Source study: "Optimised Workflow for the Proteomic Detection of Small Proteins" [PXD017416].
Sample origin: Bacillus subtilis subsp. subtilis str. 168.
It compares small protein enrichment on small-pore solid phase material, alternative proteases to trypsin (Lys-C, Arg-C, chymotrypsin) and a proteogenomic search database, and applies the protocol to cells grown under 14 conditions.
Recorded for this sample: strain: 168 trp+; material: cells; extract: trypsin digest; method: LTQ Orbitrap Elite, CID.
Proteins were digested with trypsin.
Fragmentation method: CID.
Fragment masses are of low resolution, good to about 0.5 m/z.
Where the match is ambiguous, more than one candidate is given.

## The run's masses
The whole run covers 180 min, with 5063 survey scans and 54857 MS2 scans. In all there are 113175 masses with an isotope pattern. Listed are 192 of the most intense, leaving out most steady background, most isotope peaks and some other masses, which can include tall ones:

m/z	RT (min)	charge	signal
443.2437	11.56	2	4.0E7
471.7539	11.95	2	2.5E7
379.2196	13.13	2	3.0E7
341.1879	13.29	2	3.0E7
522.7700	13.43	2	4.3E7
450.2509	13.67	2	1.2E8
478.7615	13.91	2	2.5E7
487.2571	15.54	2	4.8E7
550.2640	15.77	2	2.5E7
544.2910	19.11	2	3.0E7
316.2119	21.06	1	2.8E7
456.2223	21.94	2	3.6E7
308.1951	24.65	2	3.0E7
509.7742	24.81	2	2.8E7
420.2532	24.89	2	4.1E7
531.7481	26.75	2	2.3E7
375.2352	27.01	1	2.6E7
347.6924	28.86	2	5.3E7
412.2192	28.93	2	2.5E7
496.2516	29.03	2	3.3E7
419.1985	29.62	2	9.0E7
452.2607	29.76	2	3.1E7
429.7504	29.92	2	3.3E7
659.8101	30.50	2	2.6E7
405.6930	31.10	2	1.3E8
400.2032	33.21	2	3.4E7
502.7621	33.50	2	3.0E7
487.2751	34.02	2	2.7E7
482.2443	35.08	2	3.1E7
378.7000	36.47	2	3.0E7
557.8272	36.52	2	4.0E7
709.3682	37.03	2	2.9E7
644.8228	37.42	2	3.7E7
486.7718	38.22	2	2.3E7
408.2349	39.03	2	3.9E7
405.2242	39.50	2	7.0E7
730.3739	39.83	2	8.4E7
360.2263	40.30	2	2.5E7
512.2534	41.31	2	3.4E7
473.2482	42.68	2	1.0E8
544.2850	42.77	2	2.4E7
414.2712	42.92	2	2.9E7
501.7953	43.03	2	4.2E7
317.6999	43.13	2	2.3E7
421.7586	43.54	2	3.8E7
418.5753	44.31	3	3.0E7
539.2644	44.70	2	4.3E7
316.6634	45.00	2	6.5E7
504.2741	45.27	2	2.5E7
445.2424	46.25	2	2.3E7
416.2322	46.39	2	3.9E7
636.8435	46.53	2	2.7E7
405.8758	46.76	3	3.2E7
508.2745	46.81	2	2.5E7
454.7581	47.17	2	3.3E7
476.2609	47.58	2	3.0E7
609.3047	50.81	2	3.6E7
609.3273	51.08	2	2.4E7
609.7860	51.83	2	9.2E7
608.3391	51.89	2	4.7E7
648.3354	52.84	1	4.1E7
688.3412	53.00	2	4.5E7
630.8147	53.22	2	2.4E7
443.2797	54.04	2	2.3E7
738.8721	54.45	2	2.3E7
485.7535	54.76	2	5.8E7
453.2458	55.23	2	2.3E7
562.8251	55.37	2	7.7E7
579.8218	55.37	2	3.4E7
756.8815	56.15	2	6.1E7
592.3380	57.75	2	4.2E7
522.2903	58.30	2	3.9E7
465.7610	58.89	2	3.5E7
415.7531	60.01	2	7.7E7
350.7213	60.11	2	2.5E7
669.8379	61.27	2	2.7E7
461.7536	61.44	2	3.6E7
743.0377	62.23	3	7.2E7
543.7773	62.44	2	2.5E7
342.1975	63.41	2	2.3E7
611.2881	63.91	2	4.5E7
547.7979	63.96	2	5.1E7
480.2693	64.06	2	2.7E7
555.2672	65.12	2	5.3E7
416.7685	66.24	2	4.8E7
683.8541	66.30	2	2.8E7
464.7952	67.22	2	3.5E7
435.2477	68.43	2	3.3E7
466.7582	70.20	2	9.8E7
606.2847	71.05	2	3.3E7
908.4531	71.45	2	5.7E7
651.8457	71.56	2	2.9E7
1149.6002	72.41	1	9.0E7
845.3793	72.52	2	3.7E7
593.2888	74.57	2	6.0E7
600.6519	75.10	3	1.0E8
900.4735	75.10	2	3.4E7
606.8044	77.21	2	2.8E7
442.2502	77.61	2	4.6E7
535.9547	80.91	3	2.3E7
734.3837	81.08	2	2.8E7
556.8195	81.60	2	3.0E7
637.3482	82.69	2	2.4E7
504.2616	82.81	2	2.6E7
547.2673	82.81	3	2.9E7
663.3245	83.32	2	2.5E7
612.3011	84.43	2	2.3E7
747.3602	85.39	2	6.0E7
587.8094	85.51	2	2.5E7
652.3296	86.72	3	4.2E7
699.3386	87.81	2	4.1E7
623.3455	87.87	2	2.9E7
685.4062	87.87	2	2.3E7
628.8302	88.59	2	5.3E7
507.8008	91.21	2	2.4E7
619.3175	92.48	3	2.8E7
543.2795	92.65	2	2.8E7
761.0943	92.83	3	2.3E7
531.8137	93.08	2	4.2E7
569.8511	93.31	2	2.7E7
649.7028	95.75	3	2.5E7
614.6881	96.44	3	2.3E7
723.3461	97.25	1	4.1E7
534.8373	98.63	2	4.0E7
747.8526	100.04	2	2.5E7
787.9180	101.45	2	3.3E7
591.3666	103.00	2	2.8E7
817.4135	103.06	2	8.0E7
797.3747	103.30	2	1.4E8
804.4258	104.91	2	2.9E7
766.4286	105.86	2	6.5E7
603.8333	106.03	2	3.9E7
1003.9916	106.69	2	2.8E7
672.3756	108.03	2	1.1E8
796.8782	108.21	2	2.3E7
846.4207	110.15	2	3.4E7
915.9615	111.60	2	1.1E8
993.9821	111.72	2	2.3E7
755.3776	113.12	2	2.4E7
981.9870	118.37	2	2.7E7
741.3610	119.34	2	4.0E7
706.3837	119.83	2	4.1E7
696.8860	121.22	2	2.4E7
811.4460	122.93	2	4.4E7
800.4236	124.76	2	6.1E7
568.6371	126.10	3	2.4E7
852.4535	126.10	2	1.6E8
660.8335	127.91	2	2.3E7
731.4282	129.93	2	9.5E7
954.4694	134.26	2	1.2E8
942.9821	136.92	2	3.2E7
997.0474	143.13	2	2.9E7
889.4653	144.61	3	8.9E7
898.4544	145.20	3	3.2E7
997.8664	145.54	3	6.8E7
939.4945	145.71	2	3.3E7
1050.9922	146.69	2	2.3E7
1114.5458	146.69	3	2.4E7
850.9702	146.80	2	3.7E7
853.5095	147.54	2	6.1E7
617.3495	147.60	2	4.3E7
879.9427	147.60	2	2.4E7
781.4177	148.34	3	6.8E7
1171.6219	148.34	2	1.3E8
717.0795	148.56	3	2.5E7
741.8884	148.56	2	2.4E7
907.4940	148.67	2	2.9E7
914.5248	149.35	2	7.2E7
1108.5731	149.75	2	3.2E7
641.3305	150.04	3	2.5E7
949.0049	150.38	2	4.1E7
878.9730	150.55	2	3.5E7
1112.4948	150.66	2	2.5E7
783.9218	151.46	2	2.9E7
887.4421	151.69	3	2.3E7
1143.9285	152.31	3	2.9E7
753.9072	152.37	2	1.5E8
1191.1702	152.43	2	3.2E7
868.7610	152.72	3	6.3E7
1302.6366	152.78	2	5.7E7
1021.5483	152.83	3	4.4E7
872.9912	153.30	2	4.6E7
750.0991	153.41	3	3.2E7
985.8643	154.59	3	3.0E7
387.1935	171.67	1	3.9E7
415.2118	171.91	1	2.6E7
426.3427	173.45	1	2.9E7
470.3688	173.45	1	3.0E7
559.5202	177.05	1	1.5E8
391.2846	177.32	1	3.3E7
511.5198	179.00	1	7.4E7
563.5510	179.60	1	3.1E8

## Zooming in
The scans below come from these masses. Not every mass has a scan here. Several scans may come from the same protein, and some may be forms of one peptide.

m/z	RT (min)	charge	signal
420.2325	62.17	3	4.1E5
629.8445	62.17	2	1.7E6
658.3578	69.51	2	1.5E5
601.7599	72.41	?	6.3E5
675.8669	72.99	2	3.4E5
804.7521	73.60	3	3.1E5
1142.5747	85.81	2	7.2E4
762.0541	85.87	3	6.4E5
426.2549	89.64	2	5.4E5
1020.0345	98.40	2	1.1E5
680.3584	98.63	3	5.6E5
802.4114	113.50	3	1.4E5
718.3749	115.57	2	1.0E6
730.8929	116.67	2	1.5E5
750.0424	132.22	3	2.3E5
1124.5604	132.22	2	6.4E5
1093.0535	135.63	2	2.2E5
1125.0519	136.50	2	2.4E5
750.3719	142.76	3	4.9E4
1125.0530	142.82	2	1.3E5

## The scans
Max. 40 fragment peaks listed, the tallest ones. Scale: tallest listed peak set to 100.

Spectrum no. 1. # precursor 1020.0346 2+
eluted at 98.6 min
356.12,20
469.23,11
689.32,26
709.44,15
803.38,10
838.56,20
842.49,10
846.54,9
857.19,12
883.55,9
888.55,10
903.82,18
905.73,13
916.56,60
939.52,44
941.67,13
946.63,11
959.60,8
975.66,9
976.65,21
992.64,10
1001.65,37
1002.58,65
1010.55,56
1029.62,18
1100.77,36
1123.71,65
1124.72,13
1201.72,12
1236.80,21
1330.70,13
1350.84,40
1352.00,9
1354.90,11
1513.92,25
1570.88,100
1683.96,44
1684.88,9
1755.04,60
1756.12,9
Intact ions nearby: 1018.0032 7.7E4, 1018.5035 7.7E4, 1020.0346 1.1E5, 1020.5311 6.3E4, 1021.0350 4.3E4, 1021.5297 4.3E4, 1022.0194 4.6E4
Putative IDs: {"FHAIGYNILATEGTAGYLK": "99%"}
Source protein: Carbamoyl phosphate synthase pyrimidine-specific large chain (pyrAB, P25994)
Assigned peaks: b3 = 356.12, b4 = 469.23, b6 = 689.32, y7 = 709.44, b7 = 803.38, y8 = 838.56, y16(2+) = 842.49, a8 = 888.55, b8 = 916.56, y9 = 939.52, y18(2+) = 946.63, y10-18 = 992.64, a9 = 1001.65, y10 = 1010.55, b9 = 1029.62, b10 = 1100.77, y11 = 1123.71, y11 iso1 = 1124.72, b11 = 1201.72, y12 = 1236.80, b12 = 1330.70, y13 = 1350.84, y13 iso1 = 1352.00, y14 = 1513.92, y15 = 1570.88, y16 = 1683.96, y16 iso1 = 1684.88, y17 = 1755.04, y17 iso1 = 1756.12

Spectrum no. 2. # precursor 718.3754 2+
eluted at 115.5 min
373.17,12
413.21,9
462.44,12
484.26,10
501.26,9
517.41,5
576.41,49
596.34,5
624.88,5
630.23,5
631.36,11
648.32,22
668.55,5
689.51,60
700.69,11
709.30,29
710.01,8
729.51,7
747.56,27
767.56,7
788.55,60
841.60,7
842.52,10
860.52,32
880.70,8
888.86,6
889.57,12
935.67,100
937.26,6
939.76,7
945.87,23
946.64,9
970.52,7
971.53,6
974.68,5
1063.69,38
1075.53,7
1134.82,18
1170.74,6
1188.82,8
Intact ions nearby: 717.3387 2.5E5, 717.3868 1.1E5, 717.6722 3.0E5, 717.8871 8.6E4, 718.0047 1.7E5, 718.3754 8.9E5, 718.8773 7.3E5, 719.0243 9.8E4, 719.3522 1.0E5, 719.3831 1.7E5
Putative IDs: {"N[+0.9840]GEAQFVINTLTK": "98%"}
Source protein: Carbamoyl phosphate synthase pyrimidine-specific large chain (pyrAB, P25994)
Assigned peaks: b4 = 373.17, y4 = 462.44, b5-17 = 484.26, b5 = 501.26, y5 = 576.41, b6-18 = 630.23, b6-17 = 631.36, b6 = 648.32, y6 = 689.51, prec-18(2+) = 709.30, b7-18 = 729.51, b7 = 747.56, y7 = 788.55, b8-18 = 842.52, b8 = 860.52, y8 = 935.67, b9 = 974.68, y9 = 1063.69, b10 = 1075.53, y10 = 1134.82, b11-18 = 1170.74, b11 = 1188.82

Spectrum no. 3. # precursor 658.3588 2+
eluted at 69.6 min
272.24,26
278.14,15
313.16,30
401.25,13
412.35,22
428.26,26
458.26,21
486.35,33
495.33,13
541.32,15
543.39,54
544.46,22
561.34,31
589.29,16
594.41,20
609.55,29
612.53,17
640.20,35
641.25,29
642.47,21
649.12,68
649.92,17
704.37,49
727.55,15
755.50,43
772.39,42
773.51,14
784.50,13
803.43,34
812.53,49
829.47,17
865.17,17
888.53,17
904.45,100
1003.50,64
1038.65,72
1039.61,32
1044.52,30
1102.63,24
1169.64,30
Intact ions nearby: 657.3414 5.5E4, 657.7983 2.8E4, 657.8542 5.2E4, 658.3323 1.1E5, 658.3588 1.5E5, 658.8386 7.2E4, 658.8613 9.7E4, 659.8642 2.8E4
Putative IDs: {"[+57.0215]-RVDITLGPEMK": "85%"}
Source protein: Carbamoyl phosphate synthase pyrimidine-specific large chain (pyrAB, P25994)
Assigned peaks: y5-18(2+) = 272.24, y2 = 278.14, b2 = 313.16, b3 = 428.26, b4 = 541.32, y5 = 561.34, prec-18(2+) = 649.12, b6 = 755.50, a7 = 784.50, b7 = 812.53, y8 = 888.53, y9 = 1003.50, b9 = 1038.65, b9 iso1 = 1039.61, y10 = 1102.63, b10 = 1169.64

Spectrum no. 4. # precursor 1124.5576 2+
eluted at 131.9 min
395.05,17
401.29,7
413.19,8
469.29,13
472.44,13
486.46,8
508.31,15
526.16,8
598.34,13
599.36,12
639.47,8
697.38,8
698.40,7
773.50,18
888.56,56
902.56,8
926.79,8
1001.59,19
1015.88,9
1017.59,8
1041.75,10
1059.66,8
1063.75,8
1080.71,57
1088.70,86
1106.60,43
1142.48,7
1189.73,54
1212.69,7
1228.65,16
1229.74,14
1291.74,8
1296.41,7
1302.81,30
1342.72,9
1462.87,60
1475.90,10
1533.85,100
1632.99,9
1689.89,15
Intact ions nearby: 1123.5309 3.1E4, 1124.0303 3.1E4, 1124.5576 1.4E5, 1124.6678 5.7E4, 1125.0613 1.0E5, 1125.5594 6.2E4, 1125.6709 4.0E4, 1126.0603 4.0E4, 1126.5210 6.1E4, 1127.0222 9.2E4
Putative IDs: {"ESVENGVAC[+57.0215]LTSLDTAEAILR": "99%"}
Source protein: Carbamoyl phosphate synthase pyrimidine-specific large chain (pyrAB, P25994)
Assigned peaks: y3 = 401.29, y4 = 472.44, b6-18 = 598.34, b7-18 = 697.38, y7 = 773.50, y8 = 888.56, y17(2+) = 902.56, y9 = 1001.59, b10 = 1059.66, y10 = 1088.70, b11-18 = 1142.48, y11 = 1189.73, y12 = 1302.81, b13-18 = 1342.72, y13 = 1462.87, b14 = 1475.90, y14 = 1533.85, y15 = 1632.99, y16 = 1689.89

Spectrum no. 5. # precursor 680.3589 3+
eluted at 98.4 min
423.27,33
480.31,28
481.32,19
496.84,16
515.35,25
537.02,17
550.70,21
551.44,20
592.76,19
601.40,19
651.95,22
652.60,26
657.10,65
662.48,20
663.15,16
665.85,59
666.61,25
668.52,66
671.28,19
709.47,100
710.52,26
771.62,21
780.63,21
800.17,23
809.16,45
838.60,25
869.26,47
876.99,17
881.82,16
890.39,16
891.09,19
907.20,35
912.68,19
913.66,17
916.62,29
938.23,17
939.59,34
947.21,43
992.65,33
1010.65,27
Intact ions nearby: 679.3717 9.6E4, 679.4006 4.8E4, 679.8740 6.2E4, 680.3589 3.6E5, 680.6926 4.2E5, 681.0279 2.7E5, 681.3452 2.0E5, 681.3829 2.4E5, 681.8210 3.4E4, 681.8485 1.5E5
Same neutral mass as scan 1, in a different charge state and at about the same time. Shared peaks include scan 1's b8, y7, y8, y9 and y10.
Putative IDs: {"FHAIGYNILATEGTAGYLK": "99%"}
Source protein: Carbamoyl phosphate synthase pyrimidine-specific large chain (pyrAB, P25994)
Assigned peaks: y3 = 423.27, y4 = 480.31, b9(2+) = 515.35, y5 = 551.44, b11(2+) = 601.40, y6 = 652.60, b12-18(2+) = 657.10, b12(2+) = 665.85, y7 = 709.47, y7 iso1 = 710.52, b15-18(2+) = 771.62, b15(2+) = 780.63, b16-18(2+) = 800.17, b16(2+) = 809.16, y8 = 838.60, b8 = 916.62, y9 = 939.59, y10 = 1010.65

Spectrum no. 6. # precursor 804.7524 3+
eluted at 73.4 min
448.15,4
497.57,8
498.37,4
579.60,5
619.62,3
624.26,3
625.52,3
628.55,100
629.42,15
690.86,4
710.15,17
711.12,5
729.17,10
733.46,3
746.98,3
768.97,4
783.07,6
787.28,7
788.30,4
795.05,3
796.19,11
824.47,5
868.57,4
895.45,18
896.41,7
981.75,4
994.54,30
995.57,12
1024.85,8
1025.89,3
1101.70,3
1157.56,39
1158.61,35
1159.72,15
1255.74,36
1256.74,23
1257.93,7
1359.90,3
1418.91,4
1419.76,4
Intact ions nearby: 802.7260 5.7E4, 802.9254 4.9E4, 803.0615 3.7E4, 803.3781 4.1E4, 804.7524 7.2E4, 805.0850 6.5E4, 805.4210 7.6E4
Putative IDs: {"AGVHSGDSIAVYPPQSLTEDIKK": "90%"}
Source protein: Carbamoyl phosphate synthase pyrimidine-specific large chain (pyrAB, P25994)
Assigned peaks: b10(2+) = 448.15, b7 = 624.26, y11(2+) = 628.55, y12(2+) = 710.15, y20(3+) = 729.17, y6 = 733.46, y14(2+) = 795.05, b9 = 824.47, b10 = 895.45, b10 iso1 = 896.41, b11 = 994.54, b11 iso1 = 995.57, y19(2+) = 1024.85, b12 = 1157.56, y10 = 1158.61, y10 iso1 = 1159.72, y11 = 1255.74, y11 iso1 = 1256.74, y12 = 1418.91, y12 iso1 = 1419.76

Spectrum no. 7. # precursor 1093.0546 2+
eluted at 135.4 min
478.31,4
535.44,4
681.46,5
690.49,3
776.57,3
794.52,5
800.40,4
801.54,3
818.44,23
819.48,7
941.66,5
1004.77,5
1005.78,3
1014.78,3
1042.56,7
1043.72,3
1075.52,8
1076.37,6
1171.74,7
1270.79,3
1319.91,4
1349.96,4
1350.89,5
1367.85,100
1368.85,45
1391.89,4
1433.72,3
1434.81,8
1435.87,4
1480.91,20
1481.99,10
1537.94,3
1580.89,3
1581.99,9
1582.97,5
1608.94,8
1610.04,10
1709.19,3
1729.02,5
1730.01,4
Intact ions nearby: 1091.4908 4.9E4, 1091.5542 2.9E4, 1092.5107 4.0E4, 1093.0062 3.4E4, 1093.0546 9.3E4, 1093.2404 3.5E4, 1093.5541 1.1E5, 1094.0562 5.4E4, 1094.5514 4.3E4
Putative IDs: {"YQADVQLPVETFLQNTYR": "99%"}
Source protein: Uncharacterized protein YbfN (ybfN, O31454)
Assigned peaks: b4 = 478.31, y4-18 = 535.44, y5 = 681.46, y6-18 = 776.57, y6 = 794.52, b7-18 = 800.40, b7 = 818.44, b7 iso1 = 819.48, y7 = 941.66, b9 = 1014.78, y8 = 1042.56, y8 iso1 = 1043.72, y9 = 1171.74, y10 = 1270.79, y11-17 = 1350.89, y11 = 1367.85, y11 iso1 = 1368.85, b12 = 1391.89, y12 = 1480.91, y12 iso1 = 1481.99, y13 = 1608.94, b15-18 = 1729.02

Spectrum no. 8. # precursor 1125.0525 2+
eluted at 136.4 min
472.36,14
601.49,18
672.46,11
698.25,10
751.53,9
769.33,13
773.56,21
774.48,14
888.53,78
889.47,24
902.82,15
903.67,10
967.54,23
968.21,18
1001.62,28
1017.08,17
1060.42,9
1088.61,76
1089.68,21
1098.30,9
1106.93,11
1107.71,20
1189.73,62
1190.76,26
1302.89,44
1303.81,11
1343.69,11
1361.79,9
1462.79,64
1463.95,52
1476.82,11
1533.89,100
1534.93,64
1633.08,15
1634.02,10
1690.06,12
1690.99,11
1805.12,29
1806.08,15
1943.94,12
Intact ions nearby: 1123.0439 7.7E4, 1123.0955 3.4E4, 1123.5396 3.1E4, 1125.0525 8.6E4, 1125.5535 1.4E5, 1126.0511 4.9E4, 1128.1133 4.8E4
Relative to scan 4, this peptide measures about 0.99 Da heavier. Recurring here: that scan's y9, y10, y11, y12, y13, y14, y15 and y16.
Putative IDs: {"ESVEN[+0.9840]GVAC[+57.0215]LTSLDTAEAILR": "90%"}
Source protein: Carbamoyl phosphate synthase pyrimidine-specific large chain (pyrAB, P25994)
Assigned peaks: y4 = 472.36, y5 = 601.49, y6 = 672.46, b7-18 = 698.25, b8-18 = 769.33, y7 = 773.56, y8 = 888.53, y8 iso1 = 889.47, y18(2+) = 967.54, y9 = 1001.62, y19(2+) = 1017.08, b10 or y20(2+) = 1060.42, y10 = 1088.61, y10 iso1 = 1089.68, y11 = 1189.73, y11 iso1 = 1190.76, y12 = 1302.89, y12 iso1 = 1303.81, b13-18 = 1343.69, b13 = 1361.79, y13 = 1462.79, y13 iso1 = 1463.95, b14 = 1476.82, y14 = 1533.89, y14 iso1 = 1534.93, y15 = 1633.08, y15 iso1 = 1634.02, y16 = 1690.06, y16 iso1 = 1690.99, y17 = 1805.12, y17 iso1 = 1806.08, b19-18 = 1943.94

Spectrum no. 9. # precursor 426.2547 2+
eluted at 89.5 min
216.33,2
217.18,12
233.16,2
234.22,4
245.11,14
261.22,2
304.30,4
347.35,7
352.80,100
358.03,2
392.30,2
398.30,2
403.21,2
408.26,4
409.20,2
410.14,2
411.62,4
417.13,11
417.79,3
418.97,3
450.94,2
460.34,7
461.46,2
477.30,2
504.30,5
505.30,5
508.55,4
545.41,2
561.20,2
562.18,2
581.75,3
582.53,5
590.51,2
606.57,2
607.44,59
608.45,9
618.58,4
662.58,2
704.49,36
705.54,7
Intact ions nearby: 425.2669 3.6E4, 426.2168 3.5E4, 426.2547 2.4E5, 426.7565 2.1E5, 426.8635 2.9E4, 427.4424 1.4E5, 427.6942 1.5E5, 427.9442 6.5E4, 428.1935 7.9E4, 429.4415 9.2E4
Putative IDs: {"FPFIISK": "99%"}
Source protein: Uncharacterized protein YbfN (ybfN, O31454)
Assigned peaks: a2 or y2-17 = 217.18, y2 = 234.22, b2 = 245.11, y5(2+) = 304.30, y3 = 347.35, y6(2+) = 352.80, b3 = 392.30, prec-18(2+) = 417.13, y4 = 460.34, y4 iso1 = 461.46, b4 = 505.30, y5 = 607.44, y5 iso1 = 608.45, b5 = 618.58, y6 = 704.49

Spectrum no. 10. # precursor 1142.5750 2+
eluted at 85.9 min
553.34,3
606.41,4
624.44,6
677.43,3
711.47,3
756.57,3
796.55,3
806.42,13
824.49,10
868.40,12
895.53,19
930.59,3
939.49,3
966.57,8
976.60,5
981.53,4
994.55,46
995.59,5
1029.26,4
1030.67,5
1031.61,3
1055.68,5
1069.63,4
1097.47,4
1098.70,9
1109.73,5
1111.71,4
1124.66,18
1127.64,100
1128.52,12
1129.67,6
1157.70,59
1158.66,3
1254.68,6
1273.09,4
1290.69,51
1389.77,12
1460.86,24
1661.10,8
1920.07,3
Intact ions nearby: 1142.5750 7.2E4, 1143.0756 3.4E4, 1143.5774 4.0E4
Against scan 6, the neutral mass is about 128.10 Da lighter. Shared peaks include scan 6's b7, b9, b10, b11 and b12. Shifted by that mass: that scan's y10 to 1030.67 (y9 here), y11 to 1127.64 (y10 here), y12 to 1290.69 (y11 here).
Putative IDs: {"AGVHSGDSIAVYPPQSLTEDIK": "90%"}
Source protein: Carbamoyl phosphate synthase pyrimidine-specific large chain (pyrAB, P25994)
Assigned peaks: b7-18 = 606.41, b7 = 624.44, b8 = 711.47, a9 = 796.55, b9-18 = 806.42, b9 = 824.49, b10 = 895.53, a11 = 966.57, b11-18 = 976.60, b11 = 994.55, b11 iso1 = 995.59, y19(2+) = 1029.26, y9 = 1030.67, y9 iso1 = 1031.61, y10-18 = 1109.73, y10 = 1127.64, y10 iso1 = 1128.52, b12 = 1157.70, b12 iso1 = 1158.66, b13 = 1254.68, y11 = 1290.69, y12 = 1389.77, y13 = 1460.86, y15 = 1661.10, y18 = 1920.07

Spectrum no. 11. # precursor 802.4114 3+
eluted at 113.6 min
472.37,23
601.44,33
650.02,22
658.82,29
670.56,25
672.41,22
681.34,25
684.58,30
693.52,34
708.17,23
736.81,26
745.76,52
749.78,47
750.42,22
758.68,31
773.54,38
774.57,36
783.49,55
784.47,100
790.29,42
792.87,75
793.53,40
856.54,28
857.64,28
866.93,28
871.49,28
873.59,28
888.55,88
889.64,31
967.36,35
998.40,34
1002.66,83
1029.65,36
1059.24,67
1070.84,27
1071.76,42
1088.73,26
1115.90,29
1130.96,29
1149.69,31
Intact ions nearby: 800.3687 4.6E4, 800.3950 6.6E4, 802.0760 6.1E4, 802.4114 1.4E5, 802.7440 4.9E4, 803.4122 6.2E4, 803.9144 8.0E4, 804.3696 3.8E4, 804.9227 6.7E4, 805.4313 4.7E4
Putative IDs: {"RESVENGVAC[+57.0215]LTSLDTAEAILR selected as M+1": "99%"}
Source protein: Carbamoyl phosphate synthase pyrimidine-specific large chain (pyrAB, P25994)
Assigned peaks: y4 or b4 = 472.37, y5 or b5 = 601.44, b12-18(2+) = 650.02, b12(2+) = 658.82, y6 = 672.41, y7 = 773.54, b16(2+) = 866.93, b8 = 871.49, y8 = 888.55, y8 iso1 = 889.64, y18(2+) or b18(2+) = 967.36, b19(2+) = 1002.66, b20(2+) = 1059.24, y10 = 1088.73, b21(2+) or y21-18(2+) = 1115.90

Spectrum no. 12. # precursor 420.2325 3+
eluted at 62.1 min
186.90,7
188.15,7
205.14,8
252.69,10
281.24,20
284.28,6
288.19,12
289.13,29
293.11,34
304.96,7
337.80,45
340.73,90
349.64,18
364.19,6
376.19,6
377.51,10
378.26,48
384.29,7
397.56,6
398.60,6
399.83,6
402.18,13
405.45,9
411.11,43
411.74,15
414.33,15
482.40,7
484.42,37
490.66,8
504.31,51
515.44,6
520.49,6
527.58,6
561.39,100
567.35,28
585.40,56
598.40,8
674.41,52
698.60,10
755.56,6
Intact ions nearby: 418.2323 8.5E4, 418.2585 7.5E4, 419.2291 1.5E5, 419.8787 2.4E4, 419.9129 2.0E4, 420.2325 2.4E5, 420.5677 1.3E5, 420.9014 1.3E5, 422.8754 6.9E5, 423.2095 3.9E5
Relative to scan 3, the neutral mass is about 57.03 Da lighter. Recurring here: that scan's y5. Moved by the same mass: scan 3's b4 to 484.42, b6 to 698.60, b7 to 755.56.
Putative IDs: {"RVDITLGPEMK": "90%"}
Source protein: Carbamoyl phosphate synthase pyrimidine-specific large chain (pyrAB, P25994)
Assigned peaks: y4(2+) = 252.69, y5(2+) = 281.24, b5-18(2+) = 284.28, b5(2+) = 293.11, y6(2+) = 337.80, b6(2+) = 349.64, b7(2+) = 378.26, prec-18(3+) = 414.33, b9-18(2+) = 482.40, b4 = 484.42, y4 = 504.31, y5 = 561.39, b5-18 = 567.35, b5 = 585.40, y6 = 674.41, b6 = 698.60, b7 = 755.56

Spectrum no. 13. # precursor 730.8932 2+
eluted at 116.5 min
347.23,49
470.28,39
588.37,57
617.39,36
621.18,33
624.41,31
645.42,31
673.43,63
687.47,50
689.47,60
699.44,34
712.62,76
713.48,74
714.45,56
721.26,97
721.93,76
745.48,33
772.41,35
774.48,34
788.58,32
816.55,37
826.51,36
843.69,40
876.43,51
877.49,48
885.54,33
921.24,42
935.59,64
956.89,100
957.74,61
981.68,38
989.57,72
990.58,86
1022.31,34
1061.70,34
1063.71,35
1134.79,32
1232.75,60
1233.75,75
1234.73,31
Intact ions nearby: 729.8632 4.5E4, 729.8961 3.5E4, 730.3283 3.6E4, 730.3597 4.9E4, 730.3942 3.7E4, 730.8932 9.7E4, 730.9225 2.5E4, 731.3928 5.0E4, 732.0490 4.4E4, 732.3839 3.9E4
Against scan 2, the neutral mass is about 25.04 Da heavier. Recurring here: scan 2's y6, y7, y8, y9 and y10. Shifted by that mass: scan 2's b6 to 673.43, b7 to 772.41, b8 to 885.54.
Putative IDs: {"[+26.0157]-NGEAQFVINTLTK": "50%"}
Source protein: Carbamoyl phosphate synthase pyrimidine-specific large chain (pyrAB, P25994), if the peptide is right
Assigned peaks: b6 = 673.43, y6 = 689.47, prec-18(2+) = 721.93, b7 = 772.41, y7 = 788.58, b8 = 885.54, y8 = 935.59, y9 = 1063.71, y10 = 1134.79

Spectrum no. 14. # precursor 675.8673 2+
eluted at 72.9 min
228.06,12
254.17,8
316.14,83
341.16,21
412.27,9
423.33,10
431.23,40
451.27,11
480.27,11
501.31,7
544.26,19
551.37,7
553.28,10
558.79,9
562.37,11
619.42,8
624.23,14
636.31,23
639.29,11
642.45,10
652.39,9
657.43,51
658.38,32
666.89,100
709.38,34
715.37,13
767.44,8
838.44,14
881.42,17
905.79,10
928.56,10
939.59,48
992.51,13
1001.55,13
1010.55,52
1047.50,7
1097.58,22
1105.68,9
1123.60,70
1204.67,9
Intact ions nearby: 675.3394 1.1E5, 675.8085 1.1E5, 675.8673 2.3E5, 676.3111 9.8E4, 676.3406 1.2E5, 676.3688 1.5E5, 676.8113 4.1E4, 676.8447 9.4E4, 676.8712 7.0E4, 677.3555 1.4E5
Compared with scan 1, the neutral mass is about 688.33 Da lighter. Shared peaks include that scan's y7, y8, y9, y10 and y11. Shifted by that mass: that scan's b8 to 228.06 (b2 here), b9 to 341.16 (b3 here), b10 to 412.27 (b4 here), b12 to 642.45 (b6 here).
Putative IDs: {"NILATEGTAGYLK": "99%"}
Source protein: Carbamoyl phosphate synthase pyrimidine-specific large chain (pyrAB, P25994)
Assigned peaks: b2 = 228.06, b3 = 341.16, b4 = 412.27, y3 = 423.33, y4 = 480.27, y5 = 551.37, y11-18(2+) = 553.28, y11(2+) = 562.37, b6-18 = 624.23, b6 = 642.45, y6 = 652.39, prec-18(2+) = 666.89, y7 = 709.38, y8 = 838.44, b10 = 928.56, y9 = 939.59, y10-18 = 992.51, y10 = 1010.55, y11-18 = 1105.68, y11 = 1123.60, b12 = 1204.67

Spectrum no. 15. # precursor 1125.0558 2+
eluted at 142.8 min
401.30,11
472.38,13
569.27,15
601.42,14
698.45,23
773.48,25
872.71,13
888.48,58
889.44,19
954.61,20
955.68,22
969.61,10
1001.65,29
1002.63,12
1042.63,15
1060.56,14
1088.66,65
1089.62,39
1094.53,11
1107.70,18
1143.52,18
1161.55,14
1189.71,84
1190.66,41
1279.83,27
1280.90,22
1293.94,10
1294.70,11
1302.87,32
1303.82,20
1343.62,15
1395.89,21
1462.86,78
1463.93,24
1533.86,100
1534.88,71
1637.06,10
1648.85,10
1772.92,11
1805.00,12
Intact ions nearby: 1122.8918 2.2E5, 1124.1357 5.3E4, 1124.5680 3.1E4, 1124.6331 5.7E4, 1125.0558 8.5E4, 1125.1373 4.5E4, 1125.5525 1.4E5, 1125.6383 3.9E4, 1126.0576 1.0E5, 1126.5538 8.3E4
The same precursor as scan 8, but 6 min later. The peaks in common include scan 8's y8, y9, y10, y11, y12, y13, y14 and y17.
Putative IDs: {"ESVEN[+0.9840]GVAC[+57.0215]LTSLDTAEAILR": "90%"}
Source protein: Carbamoyl phosphate synthase pyrimidine-specific large chain (pyrAB, P25994)
Assigned peaks: y3 = 401.30, y4 = 472.38, y5 = 601.42, b7-18 = 698.45, y7 = 773.48, y8 = 888.48, y8 iso1 = 889.44, y9 = 1001.65, y9 iso1 = 1002.63, b10-18 = 1042.63, b10 = 1060.56, y10 = 1088.66, y10 iso1 = 1089.62, b11-18 = 1143.52, b11 = 1161.55, y11 = 1189.71, y11 iso1 = 1190.66, y12 = 1302.87, y12 iso1 = 1303.82, b13-18 = 1343.62, y13 = 1462.86, y13 iso1 = 1463.93, y14 = 1533.86, y14 iso1 = 1534.88, b16 = 1648.85, y17 = 1805.00

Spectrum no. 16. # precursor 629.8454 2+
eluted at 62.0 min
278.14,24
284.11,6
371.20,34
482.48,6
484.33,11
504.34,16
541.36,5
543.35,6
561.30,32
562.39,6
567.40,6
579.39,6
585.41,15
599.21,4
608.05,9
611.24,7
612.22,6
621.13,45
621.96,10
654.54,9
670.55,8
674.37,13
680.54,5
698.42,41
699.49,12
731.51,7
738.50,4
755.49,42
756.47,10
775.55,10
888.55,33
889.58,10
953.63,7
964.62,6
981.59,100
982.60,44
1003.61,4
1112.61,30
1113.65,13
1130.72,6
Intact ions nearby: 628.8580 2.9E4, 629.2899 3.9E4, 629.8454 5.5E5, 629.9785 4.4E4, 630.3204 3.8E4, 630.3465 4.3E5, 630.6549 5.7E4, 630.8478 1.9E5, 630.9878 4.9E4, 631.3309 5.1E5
The same neutral mass as scan 12, at another charge and at about the same time. Shared peaks include that scan's b4, b5, b6, b7, y4, y5 and y6.
Putative IDs: {"RVDITLGPEMK": "99%"}
Source protein: Carbamoyl phosphate synthase pyrimidine-specific large chain (pyrAB, P25994)
Assigned peaks: y2 = 278.14, b3 = 371.20, b4 = 484.33, y4 = 504.34, y5-18 = 543.35, y5 = 561.30, y5 iso1 = 562.39, b5-18 = 567.40, b5 = 585.41, prec-18(2+) = 621.13, a6 = 670.55, y6 = 674.37, b6-18 = 680.54, b6 = 698.42, b6 iso1 = 699.49, b7-17 = 738.50, b7 = 755.49, b7 iso1 = 756.47, y7 = 775.55, y8 = 888.55, y8 iso1 = 889.58, a9 = 953.63, b9-17 = 964.62, b9 = 981.59, b9 iso1 = 982.60, y9 = 1003.61, b10 = 1112.61, b10 iso1 = 1113.65

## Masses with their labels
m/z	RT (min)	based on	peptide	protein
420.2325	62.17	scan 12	RVDITLGPEMK	pyrAB
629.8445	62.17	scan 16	RVDITLGPEMK	pyrAB
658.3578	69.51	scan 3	[+57.0215]-RVDITLGPEMK	pyrAB
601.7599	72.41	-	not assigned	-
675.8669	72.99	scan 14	NILATEGTAGYLK	pyrAB
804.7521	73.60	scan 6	AGVHSGDSIAVYPPQSLTEDIKK	pyrAB
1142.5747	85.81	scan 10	AGVHSGDSIAVYPPQSLTEDIK	pyrAB
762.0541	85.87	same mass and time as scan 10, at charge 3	AGVHSGDSIAVYPPQSLTEDIK	pyrAB
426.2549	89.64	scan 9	FPFIISK	ybfN
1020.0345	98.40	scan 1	FHAIGYNILATEGTAGYLK	pyrAB
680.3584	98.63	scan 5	FHAIGYNILATEGTAGYLK	pyrAB
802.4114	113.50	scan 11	RESVENGVAC[+57.0215]LTSLDTAEAILR selected as M+1	pyrAB
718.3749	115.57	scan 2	N[+0.9840]GEAQFVINTLTK	pyrAB
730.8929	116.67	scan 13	[+26.0157]-NGEAQFVINTLTK (uncertain)	pyrAB, if the peptide is right
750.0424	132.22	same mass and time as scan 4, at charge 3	ESVENGVAC[+57.0215]LTSLDTAEAILR	pyrAB
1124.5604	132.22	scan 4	ESVENGVAC[+57.0215]LTSLDTAEAILR	pyrAB
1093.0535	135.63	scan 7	YQADVQLPVETFLQNTYR	ybfN
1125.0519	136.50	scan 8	ESVEN[+0.9840]GVAC[+57.0215]LTSLDTAEAILR	pyrAB
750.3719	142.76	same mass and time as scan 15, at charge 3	ESVEN[+0.9840]GVAC[+57.0215]LTSLDTAEAILR	pyrAB
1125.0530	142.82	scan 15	ESVEN[+0.9840]GVAC[+57.0215]LTSLDTAEAILR	pyrAB

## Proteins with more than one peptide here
- Scans 1, 2, 3, 4, 5, 6, 8, 10, 11, 12, 14, 15 and 16: 8 peptides of Carbamoyl phosphate synthase pyrimidine-specific large chain (pyrAB, P25994). These scans cover residues 776-798, 895-905, 957-975, 1000-1012 and 1025-1046 of its 1071 residues. Scan 13 may belong here too.
- Scans 7 and 9: 2 peptides of Uncharacterized protein YbfN (ybfN, O31454). These scans cover residues 57-81 of its 92 residues.